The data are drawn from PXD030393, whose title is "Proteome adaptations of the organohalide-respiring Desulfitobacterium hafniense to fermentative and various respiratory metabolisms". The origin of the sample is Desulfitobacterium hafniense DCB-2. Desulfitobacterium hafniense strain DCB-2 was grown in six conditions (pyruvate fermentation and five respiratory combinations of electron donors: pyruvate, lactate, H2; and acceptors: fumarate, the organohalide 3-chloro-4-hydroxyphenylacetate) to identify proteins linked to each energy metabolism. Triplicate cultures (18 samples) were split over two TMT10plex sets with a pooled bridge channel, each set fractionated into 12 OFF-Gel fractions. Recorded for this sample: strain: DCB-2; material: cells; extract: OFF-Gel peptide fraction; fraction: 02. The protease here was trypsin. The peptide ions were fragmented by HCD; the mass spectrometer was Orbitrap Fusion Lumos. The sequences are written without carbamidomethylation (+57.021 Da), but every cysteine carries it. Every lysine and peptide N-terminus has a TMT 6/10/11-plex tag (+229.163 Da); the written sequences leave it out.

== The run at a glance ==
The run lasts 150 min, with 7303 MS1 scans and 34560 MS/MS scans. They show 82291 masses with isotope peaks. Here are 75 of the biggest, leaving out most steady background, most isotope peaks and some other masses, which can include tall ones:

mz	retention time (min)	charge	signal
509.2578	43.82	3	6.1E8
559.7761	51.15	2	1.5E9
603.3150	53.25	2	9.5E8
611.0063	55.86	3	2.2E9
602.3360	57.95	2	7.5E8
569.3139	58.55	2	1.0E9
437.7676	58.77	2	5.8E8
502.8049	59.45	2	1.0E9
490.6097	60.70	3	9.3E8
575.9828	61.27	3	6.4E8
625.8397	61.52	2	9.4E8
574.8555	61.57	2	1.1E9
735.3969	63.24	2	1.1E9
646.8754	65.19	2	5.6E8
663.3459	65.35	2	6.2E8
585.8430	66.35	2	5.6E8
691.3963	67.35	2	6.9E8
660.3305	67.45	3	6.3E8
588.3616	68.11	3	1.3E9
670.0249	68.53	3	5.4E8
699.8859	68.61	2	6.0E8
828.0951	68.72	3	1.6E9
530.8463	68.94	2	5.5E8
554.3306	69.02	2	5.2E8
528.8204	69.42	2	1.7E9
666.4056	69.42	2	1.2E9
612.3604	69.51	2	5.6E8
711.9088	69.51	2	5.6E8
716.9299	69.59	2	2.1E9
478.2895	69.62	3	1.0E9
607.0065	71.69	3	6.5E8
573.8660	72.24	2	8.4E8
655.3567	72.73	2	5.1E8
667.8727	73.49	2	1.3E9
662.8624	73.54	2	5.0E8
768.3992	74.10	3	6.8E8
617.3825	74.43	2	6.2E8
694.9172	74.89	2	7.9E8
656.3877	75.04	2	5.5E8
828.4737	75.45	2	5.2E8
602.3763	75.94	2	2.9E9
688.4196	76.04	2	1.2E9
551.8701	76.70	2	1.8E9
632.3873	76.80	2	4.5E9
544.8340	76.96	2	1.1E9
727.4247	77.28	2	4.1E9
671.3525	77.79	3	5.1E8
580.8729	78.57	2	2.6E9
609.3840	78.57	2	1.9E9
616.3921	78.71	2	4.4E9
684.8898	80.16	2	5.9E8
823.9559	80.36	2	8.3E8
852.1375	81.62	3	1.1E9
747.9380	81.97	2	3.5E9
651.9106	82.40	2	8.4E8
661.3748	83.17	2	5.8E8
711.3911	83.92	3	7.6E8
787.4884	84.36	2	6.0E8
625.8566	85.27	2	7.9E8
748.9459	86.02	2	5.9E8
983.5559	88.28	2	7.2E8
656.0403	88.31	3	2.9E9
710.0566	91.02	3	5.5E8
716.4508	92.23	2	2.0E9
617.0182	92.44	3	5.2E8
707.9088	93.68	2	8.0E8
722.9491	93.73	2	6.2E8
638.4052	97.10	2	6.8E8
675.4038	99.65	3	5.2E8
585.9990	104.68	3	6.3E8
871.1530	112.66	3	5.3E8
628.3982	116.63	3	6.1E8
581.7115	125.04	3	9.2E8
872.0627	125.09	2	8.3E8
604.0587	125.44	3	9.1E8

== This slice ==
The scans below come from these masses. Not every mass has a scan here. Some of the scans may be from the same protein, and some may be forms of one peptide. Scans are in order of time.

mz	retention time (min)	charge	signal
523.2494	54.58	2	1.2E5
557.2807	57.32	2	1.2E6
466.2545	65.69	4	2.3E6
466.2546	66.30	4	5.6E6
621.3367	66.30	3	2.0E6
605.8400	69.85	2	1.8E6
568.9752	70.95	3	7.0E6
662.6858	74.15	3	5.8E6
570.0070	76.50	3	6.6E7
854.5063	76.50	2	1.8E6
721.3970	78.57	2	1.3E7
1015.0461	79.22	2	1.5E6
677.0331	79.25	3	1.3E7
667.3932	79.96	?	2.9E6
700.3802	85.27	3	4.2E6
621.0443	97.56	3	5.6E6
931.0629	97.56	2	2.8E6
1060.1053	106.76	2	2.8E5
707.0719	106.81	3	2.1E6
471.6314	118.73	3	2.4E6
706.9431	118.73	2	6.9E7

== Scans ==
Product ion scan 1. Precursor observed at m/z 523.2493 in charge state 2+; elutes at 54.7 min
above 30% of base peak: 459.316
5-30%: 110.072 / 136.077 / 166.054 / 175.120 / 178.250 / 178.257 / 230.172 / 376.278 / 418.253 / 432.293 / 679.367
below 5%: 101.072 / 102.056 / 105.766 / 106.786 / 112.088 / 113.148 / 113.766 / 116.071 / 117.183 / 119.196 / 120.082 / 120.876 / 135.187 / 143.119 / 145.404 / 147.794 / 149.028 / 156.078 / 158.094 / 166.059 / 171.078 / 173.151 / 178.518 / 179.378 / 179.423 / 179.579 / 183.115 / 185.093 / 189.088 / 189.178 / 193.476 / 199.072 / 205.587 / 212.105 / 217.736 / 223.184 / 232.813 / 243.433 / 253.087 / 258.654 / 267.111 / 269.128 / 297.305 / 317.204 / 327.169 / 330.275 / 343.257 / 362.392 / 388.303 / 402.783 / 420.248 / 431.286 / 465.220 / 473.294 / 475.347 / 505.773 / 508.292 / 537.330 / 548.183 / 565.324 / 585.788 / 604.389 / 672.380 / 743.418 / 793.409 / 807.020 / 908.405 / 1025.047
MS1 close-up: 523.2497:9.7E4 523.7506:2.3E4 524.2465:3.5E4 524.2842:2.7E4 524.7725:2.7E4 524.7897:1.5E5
Sequences that fit:
#1 STFNNSM[Oxidation] 0.75
#2 anything else 0.25
Protein: Small ribosomal subunit protein uS11 (rpsK, B8G1Z2), if the peptide is right
Explained peaks:
102.056  y1-CH4SO
120.082  immonium F
166.054  y1
189.088  y2-CH4SO
230.172  whole tag
253.087  y2
317.204  b1
418.253  b2
537.330  a3
565.324  b3
679.367  b4
793.409  b5

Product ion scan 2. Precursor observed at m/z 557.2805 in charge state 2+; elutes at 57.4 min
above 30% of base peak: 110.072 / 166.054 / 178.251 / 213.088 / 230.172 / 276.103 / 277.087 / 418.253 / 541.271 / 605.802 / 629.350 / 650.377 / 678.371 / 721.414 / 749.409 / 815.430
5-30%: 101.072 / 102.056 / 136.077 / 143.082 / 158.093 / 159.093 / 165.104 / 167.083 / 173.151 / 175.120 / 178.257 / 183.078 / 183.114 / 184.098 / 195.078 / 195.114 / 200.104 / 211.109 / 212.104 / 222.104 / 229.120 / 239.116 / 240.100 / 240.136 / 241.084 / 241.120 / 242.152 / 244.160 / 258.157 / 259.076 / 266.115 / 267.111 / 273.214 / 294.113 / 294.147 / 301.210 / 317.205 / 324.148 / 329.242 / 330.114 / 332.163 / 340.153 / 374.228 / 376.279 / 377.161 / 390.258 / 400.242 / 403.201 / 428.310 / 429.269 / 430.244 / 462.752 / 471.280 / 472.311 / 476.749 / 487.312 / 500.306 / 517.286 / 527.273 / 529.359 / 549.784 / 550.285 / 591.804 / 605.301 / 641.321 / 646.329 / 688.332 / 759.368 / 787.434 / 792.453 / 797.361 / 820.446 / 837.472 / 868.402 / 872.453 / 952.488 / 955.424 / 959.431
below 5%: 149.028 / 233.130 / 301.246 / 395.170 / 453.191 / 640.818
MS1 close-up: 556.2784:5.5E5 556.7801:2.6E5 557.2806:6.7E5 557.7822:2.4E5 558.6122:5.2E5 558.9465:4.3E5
Sequences that fit:
#1 STPYAAQM[Oxidation] 0.99
Protein: Small ribosomal subunit protein uS11 (rpsK, B8G1Z2)
Explained peaks:
101.072  immonium Q
102.056  y1-CH4SO
136.077  immonium Y
166.054  y1
230.172  whole tag
276.103  y2-H2O
277.087  y2-NH3
294.113  y2
317.205  b1
332.163  int. PYA
390.258  a2
400.242  b2-H2O
403.201  int. PYAA
418.253  b2
487.312  a3
650.377  a4
678.371  b4
721.414  a5
749.409  b5
792.453  a6
797.361  y7
820.446  b6

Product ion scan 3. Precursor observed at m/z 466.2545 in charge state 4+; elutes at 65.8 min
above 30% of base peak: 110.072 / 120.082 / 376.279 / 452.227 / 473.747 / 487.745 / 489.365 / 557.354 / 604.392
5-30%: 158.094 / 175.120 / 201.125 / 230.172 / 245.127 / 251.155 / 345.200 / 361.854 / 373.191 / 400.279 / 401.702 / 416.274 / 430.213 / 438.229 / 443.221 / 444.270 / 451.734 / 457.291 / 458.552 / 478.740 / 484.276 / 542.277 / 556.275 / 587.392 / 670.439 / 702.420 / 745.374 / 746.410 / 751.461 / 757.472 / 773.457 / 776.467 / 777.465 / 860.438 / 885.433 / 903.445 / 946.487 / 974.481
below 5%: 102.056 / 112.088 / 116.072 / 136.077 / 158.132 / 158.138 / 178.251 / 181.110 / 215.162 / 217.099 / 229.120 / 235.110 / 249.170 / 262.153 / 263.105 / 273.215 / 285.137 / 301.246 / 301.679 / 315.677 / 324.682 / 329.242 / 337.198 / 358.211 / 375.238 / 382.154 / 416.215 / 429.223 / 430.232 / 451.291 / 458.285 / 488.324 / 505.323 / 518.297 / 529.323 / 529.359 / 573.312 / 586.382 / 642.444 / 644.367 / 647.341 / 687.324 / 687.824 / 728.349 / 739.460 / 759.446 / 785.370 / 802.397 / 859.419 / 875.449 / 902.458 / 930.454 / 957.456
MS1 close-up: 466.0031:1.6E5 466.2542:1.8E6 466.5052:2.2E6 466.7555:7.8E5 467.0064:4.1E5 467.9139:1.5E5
Sequences that fit:
#1 RDEN[Deamidated]GTAHFDLK 0.98
Protein: DUF177 domain-containing protein (Dhaf_3825, B8FRT1)
Explained peaks:
102.056  immonium E
110.072  immonium H
112.088  immonium R-NH3
120.082  immonium F
201.125  int. DL-CO
229.120  int. DL
230.172  whole tag
235.110  int. FD-CO
251.155  b2 2+
263.105  int. FD
285.137  int. HF
315.677  b3 2+
373.191  b4 2+
376.279  y1
401.702  b5 2+
443.221  b6-H2O 2+
452.227  b6 2+
458.552  b10 3+
478.740  b7-H2O 2+
484.276  b2-NH3
487.745  b7 2+
489.365  y2
556.275  b8 2+
586.382  y3-H2O
604.392  y3
687.324  b10 2+
687.824  b10 2+ isotope
728.349  b4-NH3
745.374  b4
751.461  y4
785.370  b5-NH3
802.397  b5
875.449  a6
885.433  b6-H2O
903.445  b6
946.487  a7
957.456  b7-NH3
974.481  b7

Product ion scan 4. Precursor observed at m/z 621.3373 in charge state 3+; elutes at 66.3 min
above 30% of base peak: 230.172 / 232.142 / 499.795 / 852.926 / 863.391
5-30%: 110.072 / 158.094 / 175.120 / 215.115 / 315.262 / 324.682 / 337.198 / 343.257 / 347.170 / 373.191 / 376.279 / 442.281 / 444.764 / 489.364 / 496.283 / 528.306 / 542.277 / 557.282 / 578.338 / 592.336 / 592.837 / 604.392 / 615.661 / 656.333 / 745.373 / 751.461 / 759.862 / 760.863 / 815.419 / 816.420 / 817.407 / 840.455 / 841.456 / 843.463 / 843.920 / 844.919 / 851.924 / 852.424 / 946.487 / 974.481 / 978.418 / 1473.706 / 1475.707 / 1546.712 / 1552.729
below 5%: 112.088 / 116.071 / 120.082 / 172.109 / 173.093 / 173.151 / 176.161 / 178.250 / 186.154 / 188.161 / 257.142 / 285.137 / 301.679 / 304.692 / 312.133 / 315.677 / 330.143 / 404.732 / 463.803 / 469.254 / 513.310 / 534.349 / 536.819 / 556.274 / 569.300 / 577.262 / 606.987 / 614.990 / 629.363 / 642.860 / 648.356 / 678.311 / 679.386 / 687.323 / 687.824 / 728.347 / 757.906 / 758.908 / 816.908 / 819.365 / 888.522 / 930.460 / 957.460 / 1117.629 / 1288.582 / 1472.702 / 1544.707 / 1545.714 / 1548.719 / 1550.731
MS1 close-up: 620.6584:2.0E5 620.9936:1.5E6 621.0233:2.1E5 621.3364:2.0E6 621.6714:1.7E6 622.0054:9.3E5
The same neutral mass as scan 3, in a different charge state. The peaks in common include that scan's b4 2+, b7, b8 2+, b10 2+, y1, y2, y3 and y4.
Sequences that fit:
#1 RDEN[Deamidated]GTAHFDLK 0.99
Protein: DUF177 domain-containing protein (Dhaf_3825, B8FRT1)
Explained peaks:
110.072  immonium H
112.088  immonium R-NH3
120.082  immonium F
230.172  whole tag
315.677  b3 2+
373.191  b4 2+
376.279  y1
444.764  y5 2+
489.364  y2
556.274  b8 2+
604.392  y3
615.661  prec-NH3 3+
687.323  b10 2+
687.824  b10 2+ isotope
728.347  b4-NH3
745.373  b4
751.461  y4
888.522  y5
946.487  a7
957.460  b7-NH3
974.481  b7
1117.629  y8

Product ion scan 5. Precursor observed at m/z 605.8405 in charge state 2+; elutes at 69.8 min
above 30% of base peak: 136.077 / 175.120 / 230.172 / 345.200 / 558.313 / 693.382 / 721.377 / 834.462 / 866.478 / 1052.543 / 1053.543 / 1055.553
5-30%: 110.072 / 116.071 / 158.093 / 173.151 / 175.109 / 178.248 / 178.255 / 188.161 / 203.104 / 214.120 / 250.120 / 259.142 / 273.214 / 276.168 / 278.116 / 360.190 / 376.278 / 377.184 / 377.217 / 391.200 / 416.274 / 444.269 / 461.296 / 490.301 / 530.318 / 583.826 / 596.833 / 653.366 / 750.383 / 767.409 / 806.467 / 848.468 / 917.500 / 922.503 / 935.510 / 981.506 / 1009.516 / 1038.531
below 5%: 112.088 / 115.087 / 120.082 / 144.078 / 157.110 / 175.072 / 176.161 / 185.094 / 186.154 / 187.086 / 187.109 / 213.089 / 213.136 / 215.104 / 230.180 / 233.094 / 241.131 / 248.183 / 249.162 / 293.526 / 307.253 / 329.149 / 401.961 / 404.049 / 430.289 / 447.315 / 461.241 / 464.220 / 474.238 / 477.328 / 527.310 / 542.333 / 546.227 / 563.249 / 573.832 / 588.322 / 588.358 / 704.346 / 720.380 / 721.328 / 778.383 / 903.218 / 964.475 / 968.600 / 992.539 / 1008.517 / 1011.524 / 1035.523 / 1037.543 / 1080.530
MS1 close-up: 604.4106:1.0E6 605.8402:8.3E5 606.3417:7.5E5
Sequences that fit:
#1 DVNYLTTR 0.99
Protein: Putative signal transduction protein with CBS and DRTGG domains (Dhaf_2409, B8FTK3)
Explained peaks:
112.088  immonium R-NH3
136.077  immonium Y
157.110  y1-H2O
158.093  y1-NH3
175.109  int. TT-CO
175.120  y1
185.094  int. TT-H2O
203.104  int. TT
214.120  int. VN
230.172  whole tag
250.120  int. NY-CO
259.142  y2-NH3
276.168  y2
278.116  int. NY
345.200  b1
360.190  y3-NH3
377.184  int. VNY
377.217  y3
391.200  int. NYL
416.274  a2
444.269  b2
490.301  y4
530.318  a3
558.313  b3
596.833  prec-H2O 2+
653.366  y5
693.382  a4
704.346  b4-NH3
721.377  b4
750.383  y6-NH3
767.409  y6
806.467  a5
834.462  b5
848.468  y7-H2O
866.478  y7
917.500  b6-H2O
935.510  b6

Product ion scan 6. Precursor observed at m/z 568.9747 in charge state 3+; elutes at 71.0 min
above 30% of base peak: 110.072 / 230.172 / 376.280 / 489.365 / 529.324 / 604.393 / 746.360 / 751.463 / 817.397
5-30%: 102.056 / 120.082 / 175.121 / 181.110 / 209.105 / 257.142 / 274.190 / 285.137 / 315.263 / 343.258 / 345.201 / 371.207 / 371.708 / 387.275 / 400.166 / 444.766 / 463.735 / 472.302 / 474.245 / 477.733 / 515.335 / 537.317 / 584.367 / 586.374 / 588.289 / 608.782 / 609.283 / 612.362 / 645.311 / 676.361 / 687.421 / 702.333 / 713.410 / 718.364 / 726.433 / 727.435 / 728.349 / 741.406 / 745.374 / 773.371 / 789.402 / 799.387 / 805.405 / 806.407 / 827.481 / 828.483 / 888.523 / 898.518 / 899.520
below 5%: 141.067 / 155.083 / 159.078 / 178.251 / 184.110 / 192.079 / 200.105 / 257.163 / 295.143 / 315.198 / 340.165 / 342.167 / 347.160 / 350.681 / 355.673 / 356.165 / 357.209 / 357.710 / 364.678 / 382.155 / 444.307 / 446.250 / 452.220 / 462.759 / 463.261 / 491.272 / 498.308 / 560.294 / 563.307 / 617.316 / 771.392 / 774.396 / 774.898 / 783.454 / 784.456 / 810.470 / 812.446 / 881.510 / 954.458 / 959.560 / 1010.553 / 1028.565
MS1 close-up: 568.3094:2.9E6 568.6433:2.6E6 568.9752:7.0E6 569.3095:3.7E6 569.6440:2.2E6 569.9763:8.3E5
Against scan 3, this peptide measures about 157.09 Da lighter. Recurring here: that scan's y1, y2, y3 and y4. Moved by the same mass, divided by the ion's charge: scan 3's b4 to 588.289 (b3 here), b5 to 645.311 (b4 here), b6 to 746.360 (b5 here), b7 to 817.397 (b6 here), b8 2+ to 477.733 (b7 2+ here).
Sequences that fit:
#1 DENGTAHFDLK 0.99
Protein: DUF177 domain-containing protein (Dhaf_3825, B8FRT1)
Explained peaks:
102.056  immonium E
110.072  immonium H
120.082  immonium F
141.067  int. GT-H2O
159.078  int. GT
181.110  int. AH-CO
209.105  int. AH
230.172  whole tag
257.142  int. HF-CO
285.137  int. HF
345.201  b1
376.280  y1
400.166  int. HFD
444.766  y5 2+
446.250  a2
474.245  b2
477.733  b7 2+
489.365  y2
560.294  a3
588.289  b3
604.393  y3
608.782  b9 2+
609.283  b9 2+ isotope
617.316  a4
645.311  b4
718.364  a5
728.349  b5-H2O
746.360  b5
751.463  y4
789.402  a6
799.387  b6-H2O
817.397  b6
888.523  y5
954.458  b7
959.560  y6

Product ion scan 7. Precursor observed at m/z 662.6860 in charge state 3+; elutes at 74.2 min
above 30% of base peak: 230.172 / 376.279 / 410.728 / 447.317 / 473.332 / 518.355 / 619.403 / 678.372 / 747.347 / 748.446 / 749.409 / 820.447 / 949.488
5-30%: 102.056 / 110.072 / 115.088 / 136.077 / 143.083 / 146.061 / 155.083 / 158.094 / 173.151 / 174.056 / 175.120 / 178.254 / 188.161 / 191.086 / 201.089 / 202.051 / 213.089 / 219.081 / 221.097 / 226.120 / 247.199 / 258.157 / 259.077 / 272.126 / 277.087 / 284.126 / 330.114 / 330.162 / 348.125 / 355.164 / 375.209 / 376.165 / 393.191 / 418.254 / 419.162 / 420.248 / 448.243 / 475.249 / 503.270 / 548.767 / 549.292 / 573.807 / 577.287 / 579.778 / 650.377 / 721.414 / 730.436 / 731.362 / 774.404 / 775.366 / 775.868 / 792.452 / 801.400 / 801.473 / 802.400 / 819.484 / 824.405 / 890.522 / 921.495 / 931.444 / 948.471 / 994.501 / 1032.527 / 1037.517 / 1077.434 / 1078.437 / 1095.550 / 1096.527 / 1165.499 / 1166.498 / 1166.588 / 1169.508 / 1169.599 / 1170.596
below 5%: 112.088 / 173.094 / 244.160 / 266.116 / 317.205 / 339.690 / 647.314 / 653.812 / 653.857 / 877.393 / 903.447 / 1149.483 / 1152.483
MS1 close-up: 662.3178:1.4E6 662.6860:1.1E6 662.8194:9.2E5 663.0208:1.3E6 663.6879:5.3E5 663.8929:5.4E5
Against scan 2, the neutral mass is about 872.49 Da heavier. The peaks in common include scan 2's b1, b2, b4, b5 and b6.
Sequences that fit:
#1 STPYAAQ[Deamidated]M[Oxidation]AAETAAK 0.99
Protein: Small ribosomal subunit protein uS11 (rpsK, B8G1Z2)
Explained peaks:
102.056  immonium E
136.077  immonium Y
230.172  whole tag
272.126  int. AAQ[Deamidated]
317.205  b1
348.125  int. AQ[Deamidated]M[Oxidation]
376.279  y1
418.254  b2
419.162  int. AAQ[Deamidated]M[Oxidation]
447.317  y2
518.355  y3
619.403  y4
650.377  a4
678.372  b4
721.414  a5
730.436  y5-H2O
748.446  y5
749.409  b5
792.452  a6
801.473  y6-H2O
819.484  y6
820.447  b6
890.522  y7
921.495  a7
949.488  b7
1032.527  b8-CH4SO
1096.527  b8

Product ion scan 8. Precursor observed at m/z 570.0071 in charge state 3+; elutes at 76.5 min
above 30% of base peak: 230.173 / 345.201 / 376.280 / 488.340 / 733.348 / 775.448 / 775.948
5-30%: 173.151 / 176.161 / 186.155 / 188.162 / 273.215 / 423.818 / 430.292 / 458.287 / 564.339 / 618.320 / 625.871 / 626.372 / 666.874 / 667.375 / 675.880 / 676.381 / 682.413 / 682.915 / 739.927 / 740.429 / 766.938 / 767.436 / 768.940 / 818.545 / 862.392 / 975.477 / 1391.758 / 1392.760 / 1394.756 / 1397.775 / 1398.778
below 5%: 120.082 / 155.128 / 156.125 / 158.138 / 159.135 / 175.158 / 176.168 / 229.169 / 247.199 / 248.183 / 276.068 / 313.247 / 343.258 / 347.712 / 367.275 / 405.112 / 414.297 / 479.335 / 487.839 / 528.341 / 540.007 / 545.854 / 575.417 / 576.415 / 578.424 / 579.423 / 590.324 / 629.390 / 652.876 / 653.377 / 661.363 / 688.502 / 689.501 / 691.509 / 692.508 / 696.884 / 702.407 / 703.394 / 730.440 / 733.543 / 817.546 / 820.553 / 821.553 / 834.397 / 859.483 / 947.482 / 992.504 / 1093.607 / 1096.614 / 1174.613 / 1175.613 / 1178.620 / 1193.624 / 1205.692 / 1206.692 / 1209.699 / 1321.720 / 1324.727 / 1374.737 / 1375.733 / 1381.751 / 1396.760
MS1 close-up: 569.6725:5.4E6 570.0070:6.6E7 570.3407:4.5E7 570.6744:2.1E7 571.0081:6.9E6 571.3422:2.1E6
Sequences that fit:
#1 DLCDELKK 0.99
Protein: Septum site-determining protein MinD (Dhaf_4346, B8FUT1)
Explained peaks:
230.173  whole tag
345.201  b1
367.275  y2 2+
376.280  y1
405.112  int. CDE
423.818  y3 2+
430.292  a2
458.287  b2
479.335  y4-H2O 2+
488.340  y4 2+
545.854  y5 2+
564.339  prec-NH3 3+
590.324  a3
618.320  b3
625.871  y6 2+
626.372  y6 2+ isotope
666.874  b7 2+
667.375  b7 2+ isotope
682.413  y7 2+
682.915  y7 2+ isotope
733.348  b4
733.543  y2
834.397  a5
862.392  b5
947.482  a6
975.477  b6

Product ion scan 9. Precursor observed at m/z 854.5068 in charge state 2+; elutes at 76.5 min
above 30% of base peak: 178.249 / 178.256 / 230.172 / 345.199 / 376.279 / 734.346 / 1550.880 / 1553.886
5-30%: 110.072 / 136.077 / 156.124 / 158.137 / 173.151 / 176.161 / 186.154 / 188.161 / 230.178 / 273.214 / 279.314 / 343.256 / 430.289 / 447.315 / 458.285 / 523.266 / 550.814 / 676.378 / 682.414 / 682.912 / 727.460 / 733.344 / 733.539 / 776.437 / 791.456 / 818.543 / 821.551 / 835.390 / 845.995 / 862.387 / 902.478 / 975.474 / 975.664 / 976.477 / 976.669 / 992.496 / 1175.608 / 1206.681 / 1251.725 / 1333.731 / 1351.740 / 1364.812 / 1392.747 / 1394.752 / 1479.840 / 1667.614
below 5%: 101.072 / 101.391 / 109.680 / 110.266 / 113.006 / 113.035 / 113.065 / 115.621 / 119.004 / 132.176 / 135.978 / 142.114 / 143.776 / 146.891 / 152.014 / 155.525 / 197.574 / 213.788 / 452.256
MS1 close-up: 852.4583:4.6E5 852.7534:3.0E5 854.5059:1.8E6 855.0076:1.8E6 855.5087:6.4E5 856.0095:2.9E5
Same neutral mass as scan 8, in a different charge state and at about the same time. Shared peaks include scan 8's b1, b2, b4, b5, b6, y1, y2 and y7 2+.
Sequences that fit:
#1 DLCDELKK 0.98
Protein: Septum site-determining protein MinD (Dhaf_4346, B8FUT1)
Explained peaks:
230.172  whole tag
345.199  b1
376.279  y1
430.289  a2
458.285  b2
682.414  y7 2+
682.912  y7 2+ isotope
733.344  b4
733.539  y2
845.995  prec-NH3 2+
862.387  b5
975.474  b6
975.664  y4
976.477  b6 isotope

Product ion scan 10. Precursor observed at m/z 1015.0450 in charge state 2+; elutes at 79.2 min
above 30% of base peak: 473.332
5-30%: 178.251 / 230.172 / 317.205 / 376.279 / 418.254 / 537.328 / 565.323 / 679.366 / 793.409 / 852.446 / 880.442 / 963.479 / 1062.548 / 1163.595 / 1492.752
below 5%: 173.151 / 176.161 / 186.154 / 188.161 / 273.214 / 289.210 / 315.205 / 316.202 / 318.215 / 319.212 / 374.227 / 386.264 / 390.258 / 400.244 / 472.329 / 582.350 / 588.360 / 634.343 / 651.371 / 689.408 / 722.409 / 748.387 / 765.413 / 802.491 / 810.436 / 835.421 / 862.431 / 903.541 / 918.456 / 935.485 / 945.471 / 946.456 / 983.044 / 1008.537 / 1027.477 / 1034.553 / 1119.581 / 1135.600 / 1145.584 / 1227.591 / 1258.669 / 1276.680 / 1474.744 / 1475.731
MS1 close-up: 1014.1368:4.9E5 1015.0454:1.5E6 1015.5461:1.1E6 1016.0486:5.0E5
Sequences that fit:
#1 STFNNSM[Oxidation]VTITDPK 0.99
Protein: Small ribosomal subunit protein uS11 (rpsK, B8G1Z2)
Explained peaks:
230.172  whole tag
289.210  a1
317.205  b1
376.279  y1
390.258  a2
400.244  b2-H2O
418.254  b2
473.332  y2
537.328  a3
565.323  b3
588.360  y3
651.371  a4
679.366  b4
689.408  y4
765.413  a5
793.409  b5
802.491  y5
852.446  a6
862.431  b6-H2O
880.442  b6
903.541  y6
963.479  b7-CH4SO
983.044  prec-CH4SO 2+
1027.477  b7
1062.548  b8-CH4SO
1163.595  b9-CH4SO
1227.591  b9
1276.680  b10-CH4SO
1492.752  b12-CH4SO

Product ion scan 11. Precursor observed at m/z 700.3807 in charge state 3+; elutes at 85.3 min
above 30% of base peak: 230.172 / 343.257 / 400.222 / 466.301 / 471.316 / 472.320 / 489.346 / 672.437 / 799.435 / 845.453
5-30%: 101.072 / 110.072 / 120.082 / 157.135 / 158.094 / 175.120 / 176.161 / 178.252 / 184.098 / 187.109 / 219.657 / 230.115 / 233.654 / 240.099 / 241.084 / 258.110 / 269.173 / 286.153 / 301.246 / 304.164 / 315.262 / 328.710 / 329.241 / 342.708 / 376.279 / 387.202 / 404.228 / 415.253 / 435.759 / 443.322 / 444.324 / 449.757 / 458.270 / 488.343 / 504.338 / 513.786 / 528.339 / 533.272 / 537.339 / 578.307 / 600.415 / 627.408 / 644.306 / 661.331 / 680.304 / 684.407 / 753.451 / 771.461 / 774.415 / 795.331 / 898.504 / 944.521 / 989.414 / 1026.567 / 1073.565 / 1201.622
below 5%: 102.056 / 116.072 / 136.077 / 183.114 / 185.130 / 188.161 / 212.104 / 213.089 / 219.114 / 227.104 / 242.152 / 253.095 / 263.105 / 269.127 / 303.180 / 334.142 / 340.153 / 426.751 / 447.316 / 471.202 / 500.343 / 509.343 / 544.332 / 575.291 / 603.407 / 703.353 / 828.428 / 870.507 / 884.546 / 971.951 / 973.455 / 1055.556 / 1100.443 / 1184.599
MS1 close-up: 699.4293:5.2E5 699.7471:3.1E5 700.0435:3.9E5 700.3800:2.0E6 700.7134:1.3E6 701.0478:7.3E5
Sequences that fit:
#1 VHAFDVQEVALQETQR 0.99
Protein: Putative rRNA methylase (Dhaf_3485, B8FQ42)
Explained peaks:
101.072  immonium Q
102.056  immonium E
110.072  immonium H
120.082  immonium F
157.135  int. AL-CO
158.094  y1-NH3
175.120  y1
185.130  int. AL
212.104  int. TQ-H2O
219.114  int. AF
230.115  int. TQ
230.172  whole tag
233.654  b2 2+
240.099  int. QE-H2O
242.152  int. LQ
258.110  int. QE
263.105  int. FD
269.173  b3 2+
286.153  y2-NH3
301.246  a1
303.180  y2
329.241  b1
334.142  int. AFD
342.708  b4 2+
387.202  y3-NH3
400.222  b5 2+
404.228  y3
449.757  b6 2+
466.301  b2
471.202  int. HAFD
509.343  a3
513.786  b7 2+
533.272  y4
537.339  b3
578.307  b8 2+
644.306  y5-NH3
661.331  y5
684.407  b4
774.415  y6
799.435  b5
828.428  y7-NH3
845.453  y7
870.507  a6
898.504  b6
944.521  y8
1026.567  b7
1055.556  y9-H2O
1073.565  y9
1184.599  y10-NH3
1201.622  y10

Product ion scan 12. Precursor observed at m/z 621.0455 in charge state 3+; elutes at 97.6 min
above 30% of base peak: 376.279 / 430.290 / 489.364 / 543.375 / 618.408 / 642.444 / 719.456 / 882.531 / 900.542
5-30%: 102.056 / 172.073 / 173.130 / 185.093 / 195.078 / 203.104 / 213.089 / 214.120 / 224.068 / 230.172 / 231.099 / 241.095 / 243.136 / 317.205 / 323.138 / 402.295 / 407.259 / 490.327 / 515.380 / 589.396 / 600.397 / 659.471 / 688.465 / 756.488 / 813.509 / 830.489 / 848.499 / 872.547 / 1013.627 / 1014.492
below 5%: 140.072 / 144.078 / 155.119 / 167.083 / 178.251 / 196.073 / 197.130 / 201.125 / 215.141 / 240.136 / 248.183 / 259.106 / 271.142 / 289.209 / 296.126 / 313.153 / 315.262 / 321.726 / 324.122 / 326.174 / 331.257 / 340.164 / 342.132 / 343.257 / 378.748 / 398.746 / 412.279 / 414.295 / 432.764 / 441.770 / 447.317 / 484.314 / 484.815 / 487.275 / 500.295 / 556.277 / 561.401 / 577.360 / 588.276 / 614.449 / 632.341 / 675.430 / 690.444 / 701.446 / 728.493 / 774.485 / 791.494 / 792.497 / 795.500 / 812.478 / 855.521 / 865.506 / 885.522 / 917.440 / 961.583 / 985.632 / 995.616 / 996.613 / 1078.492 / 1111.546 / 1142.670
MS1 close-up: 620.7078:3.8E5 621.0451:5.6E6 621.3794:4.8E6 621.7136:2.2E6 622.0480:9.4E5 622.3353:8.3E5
Sequences that fit:
#1 SLIVNGSIETELK 0.99
Protein: DUF177 domain-containing protein (Dhaf_3825, B8FRT1)
Explained peaks:
102.056  immonium E
144.078  int. NG-CO
172.073  int. NG
173.130  int. SI-CO
201.125  int. SI
203.104  int. ET-CO
213.089  int. ET-H2O
214.120  int. VN
215.141  int. IE-CO
230.172  whole tag
231.099  int. ET
241.095  int. NGS-H2O
243.136  int. IE
259.106  int. NGS
271.142  int. VNG
289.209  a1
317.205  b1
376.279  y1
402.295  a2
412.279  b2-H2O
430.290  b2
489.364  y2
515.380  a3
543.375  b3
600.397  y3-H2O
614.449  a4
618.408  y3
642.444  b4
701.446  y4-H2O
719.456  y4
728.493  a5
756.488  b5
795.500  b6-H2O
813.509  b6
830.489  y5-H2O
848.499  y5
872.547  a7
882.531  b7-H2O
900.542  b7
961.583  y6
985.632  a8
995.616  b8-H2O
996.613  b8-H2O isotope
1013.627  b8
1142.670  b9

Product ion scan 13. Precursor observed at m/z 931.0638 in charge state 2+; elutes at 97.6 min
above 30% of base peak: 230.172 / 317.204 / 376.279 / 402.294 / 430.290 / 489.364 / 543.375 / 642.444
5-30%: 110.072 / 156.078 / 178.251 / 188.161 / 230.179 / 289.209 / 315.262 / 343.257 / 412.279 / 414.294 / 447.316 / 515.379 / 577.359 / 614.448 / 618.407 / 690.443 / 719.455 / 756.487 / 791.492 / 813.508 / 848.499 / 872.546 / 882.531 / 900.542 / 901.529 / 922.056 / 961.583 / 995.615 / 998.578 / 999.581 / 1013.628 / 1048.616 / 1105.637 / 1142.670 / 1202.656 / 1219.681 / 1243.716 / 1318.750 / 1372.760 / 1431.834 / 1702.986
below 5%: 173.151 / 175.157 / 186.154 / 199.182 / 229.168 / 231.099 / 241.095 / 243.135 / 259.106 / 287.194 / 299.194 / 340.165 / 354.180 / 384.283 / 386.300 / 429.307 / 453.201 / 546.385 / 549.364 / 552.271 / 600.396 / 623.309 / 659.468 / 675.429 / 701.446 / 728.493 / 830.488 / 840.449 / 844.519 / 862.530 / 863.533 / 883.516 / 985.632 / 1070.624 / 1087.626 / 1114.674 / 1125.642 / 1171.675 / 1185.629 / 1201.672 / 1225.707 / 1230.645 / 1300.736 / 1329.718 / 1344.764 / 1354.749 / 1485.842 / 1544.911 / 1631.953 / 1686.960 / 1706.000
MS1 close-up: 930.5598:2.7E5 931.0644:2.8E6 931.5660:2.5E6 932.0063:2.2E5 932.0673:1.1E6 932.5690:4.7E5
Same neutral mass as scan 12, in a different charge state and at about the same time. The peaks in common include scan 12's b8, b9, y1, y2, y3, y4, y5 and y6.
Sequences that fit:
#1 SLIVNGSIETELK 0.99
Protein: DUF177 domain-containing protein (Dhaf_3825, B8FRT1)
Explained peaks:
230.172  whole tag
231.099  int. ET
241.095  int. NGS-H2O
243.135  int. IE
259.106  int. NGS
289.209  a1
317.204  b1
376.279  y1
402.294  a2
412.279  b2-H2O
430.290  b2
489.364  y2
515.379  a3
543.375  b3
600.396  y3-H2O
614.448  a4
618.407  y3
642.444  b4
701.446  y4-H2O
719.455  y4
728.493  a5
756.487  b5
813.508  b6
830.488  y5-H2O
848.499  y5
872.546  a7
882.531  b7-H2O
883.516  b7-NH3
900.542  b7
922.056  prec-H2O 2+
961.583  y6
985.632  a8
995.615  b8-H2O
1013.628  b8
1048.616  y7
1087.626  y8-H2O
1105.637  y8
1114.674  a9
1125.642  b9-NH3
1142.670  b9
1201.672  y9-H2O
1202.656  y9-NH3
1219.681  y9
1225.707  b10-H2O
1243.716  b10
1300.736  y10-H2O
1318.750  y10
1344.764  a11
1354.749  b11-H2O
1372.760  b11
1431.834  y11
1485.842  b12
1544.911  y12

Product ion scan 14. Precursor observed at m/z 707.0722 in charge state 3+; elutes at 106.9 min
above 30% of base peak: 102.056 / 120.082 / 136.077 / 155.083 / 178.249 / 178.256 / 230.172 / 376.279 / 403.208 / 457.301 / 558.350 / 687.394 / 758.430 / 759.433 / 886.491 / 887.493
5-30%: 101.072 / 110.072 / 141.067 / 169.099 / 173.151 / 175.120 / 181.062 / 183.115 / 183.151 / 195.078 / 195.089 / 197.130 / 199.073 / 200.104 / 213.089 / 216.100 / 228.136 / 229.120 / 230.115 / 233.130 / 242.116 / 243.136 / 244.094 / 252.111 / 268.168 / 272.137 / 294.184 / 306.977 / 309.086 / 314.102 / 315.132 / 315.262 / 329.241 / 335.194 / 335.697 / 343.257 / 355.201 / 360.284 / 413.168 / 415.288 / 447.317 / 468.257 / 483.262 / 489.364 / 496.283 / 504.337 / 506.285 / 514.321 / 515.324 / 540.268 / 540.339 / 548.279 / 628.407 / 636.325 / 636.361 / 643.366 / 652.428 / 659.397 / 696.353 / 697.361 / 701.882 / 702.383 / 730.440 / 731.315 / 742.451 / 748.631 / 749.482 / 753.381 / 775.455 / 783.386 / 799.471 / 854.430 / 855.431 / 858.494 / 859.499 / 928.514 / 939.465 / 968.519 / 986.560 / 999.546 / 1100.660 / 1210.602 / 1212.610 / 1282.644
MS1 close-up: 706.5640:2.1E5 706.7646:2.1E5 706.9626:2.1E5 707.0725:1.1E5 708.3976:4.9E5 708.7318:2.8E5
Sequences that fit:
#1 VWINGEAIEEPYLK 0.90
Protein: Signal peptidase I (Dhaf_3289, B8G2F7)
Explained peaks:
102.056  immonium E
136.077  immonium Y
230.172  whole tag
329.241  b1
376.279  y1
489.364  y2
515.324  b2
628.407  b3
652.428  y3
742.451  b4
749.482  y4
799.471  b5
928.514  b6
999.546  b7

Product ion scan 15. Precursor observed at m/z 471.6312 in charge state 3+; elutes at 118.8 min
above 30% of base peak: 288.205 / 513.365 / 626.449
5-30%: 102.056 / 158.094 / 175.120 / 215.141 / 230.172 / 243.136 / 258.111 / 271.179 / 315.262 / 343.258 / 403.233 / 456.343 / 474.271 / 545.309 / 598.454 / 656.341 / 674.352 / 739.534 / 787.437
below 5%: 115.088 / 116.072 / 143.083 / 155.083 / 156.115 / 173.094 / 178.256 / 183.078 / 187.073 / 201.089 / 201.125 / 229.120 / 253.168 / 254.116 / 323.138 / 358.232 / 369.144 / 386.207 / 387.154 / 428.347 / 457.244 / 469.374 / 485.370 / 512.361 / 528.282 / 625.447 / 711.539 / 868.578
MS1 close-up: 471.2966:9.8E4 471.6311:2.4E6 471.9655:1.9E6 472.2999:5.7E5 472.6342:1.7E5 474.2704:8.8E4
Sequences that fit:
#1 IIGLLEAADLR 0.99
Protein: Septum site-determining protein MinD (Dhaf_4346, B8FUT1)
Explained peaks:
102.056  immonium E
115.088  int. AA-CO
143.083  int. AA
158.094  y1-NH3
173.094  int. EA-CO
175.120  y1
183.078  int. EA-H2O
187.073  int. AD
201.089  int. EA
201.125  int. DL-CO
215.141  int. LE-CO
229.120  int. DL
230.172  whole tag
243.136  int. LE
258.111  int. AAD
271.179  y2-NH3
288.205  y2
315.262  a1
343.258  b1
386.207  y3-NH3
387.154  int. EAAD
403.233  y3
428.347  a2
456.343  b2
457.244  y4-NH3
474.271  y4
485.370  a3
513.365  b3
528.282  y5-NH3
545.309  y5
598.454  a4
626.449  b4
656.341  y6-H2O
674.352  y6
711.539  a5
739.534  b5
787.437  y7
868.578  b6

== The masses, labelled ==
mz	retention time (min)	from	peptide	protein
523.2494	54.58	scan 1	STFNNSM[Oxidation] (uncertain)	rpsK, if the peptide is right
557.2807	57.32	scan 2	STPYAAQM[Oxidation]	rpsK
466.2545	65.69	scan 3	RDEN[Deamidated]GTAHFDLK	DUF177 domain-containing protein (B8FRT1)
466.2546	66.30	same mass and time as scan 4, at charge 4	RDEN[Deamidated]GTAHFDLK	DUF177 domain-containing protein (B8FRT1)
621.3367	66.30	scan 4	RDEN[Deamidated]GTAHFDLK	DUF177 domain-containing protein (B8FRT1)
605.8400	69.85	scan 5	DVNYLTTR	Putative signal transduction protein with CBS and DRTGG domains (B8FTK3)
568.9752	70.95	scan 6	DENGTAHFDLK	DUF177 domain-containing protein (B8FRT1)
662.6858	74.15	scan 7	STPYAAQ[Deamidated]M[Oxidation]AAETAAK	rpsK
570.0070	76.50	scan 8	DLCDELKK	Septum site-determining protein MinD (B8FUT1)
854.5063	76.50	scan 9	DLCDELKK	Septum site-determining protein MinD (B8FUT1)
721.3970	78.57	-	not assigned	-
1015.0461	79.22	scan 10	STFNNSM[Oxidation]VTITDPK	rpsK
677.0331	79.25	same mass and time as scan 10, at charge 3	STFNNSM[Oxidation]VTITDPK	rpsK
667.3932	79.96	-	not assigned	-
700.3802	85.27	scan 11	VHAFDVQEVALQETQR	Putative rRNA methylase (B8FQ42)
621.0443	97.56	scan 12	SLIVNGSIETELK	DUF177 domain-containing protein (B8FRT1)
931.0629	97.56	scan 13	SLIVNGSIETELK	DUF177 domain-containing protein (B8FRT1)
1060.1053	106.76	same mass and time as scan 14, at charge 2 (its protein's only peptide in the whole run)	VWINGEAIEEPYLK	Signal peptidase I (B8G2F7) (rests on one peptide)
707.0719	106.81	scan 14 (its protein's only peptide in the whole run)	VWINGEAIEEPYLK	Signal peptidase I (B8G2F7) (rests on one peptide)
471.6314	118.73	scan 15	IIGLLEAADLR	Septum site-determining protein MinD (B8FUT1)
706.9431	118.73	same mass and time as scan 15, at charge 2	IIGLLEAADLR	Septum site-determining protein MinD (B8FUT1)

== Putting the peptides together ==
- Scans 2, 7 and 10: 3 peptides of Small ribosomal subunit protein uS11 (rpsK, B8G1Z2). These scans cover residues 25-38 and 58-72 of its 129 residues. Scan 1 may belong here too.
- Scans 3, 4, 6, 12 and 13: 3 peptides of DUF177 domain-containing protein (Dhaf_3825, B8FRT1). These scans cover residues 10-21 and 52-64 of its 169 residues.
- Scans 8, 9 and 15: 2 peptides of Septum site-determining protein MinD (Dhaf_4346, B8FUT1). These scans cover residues 104-111 and 155-165 of its 264 residues.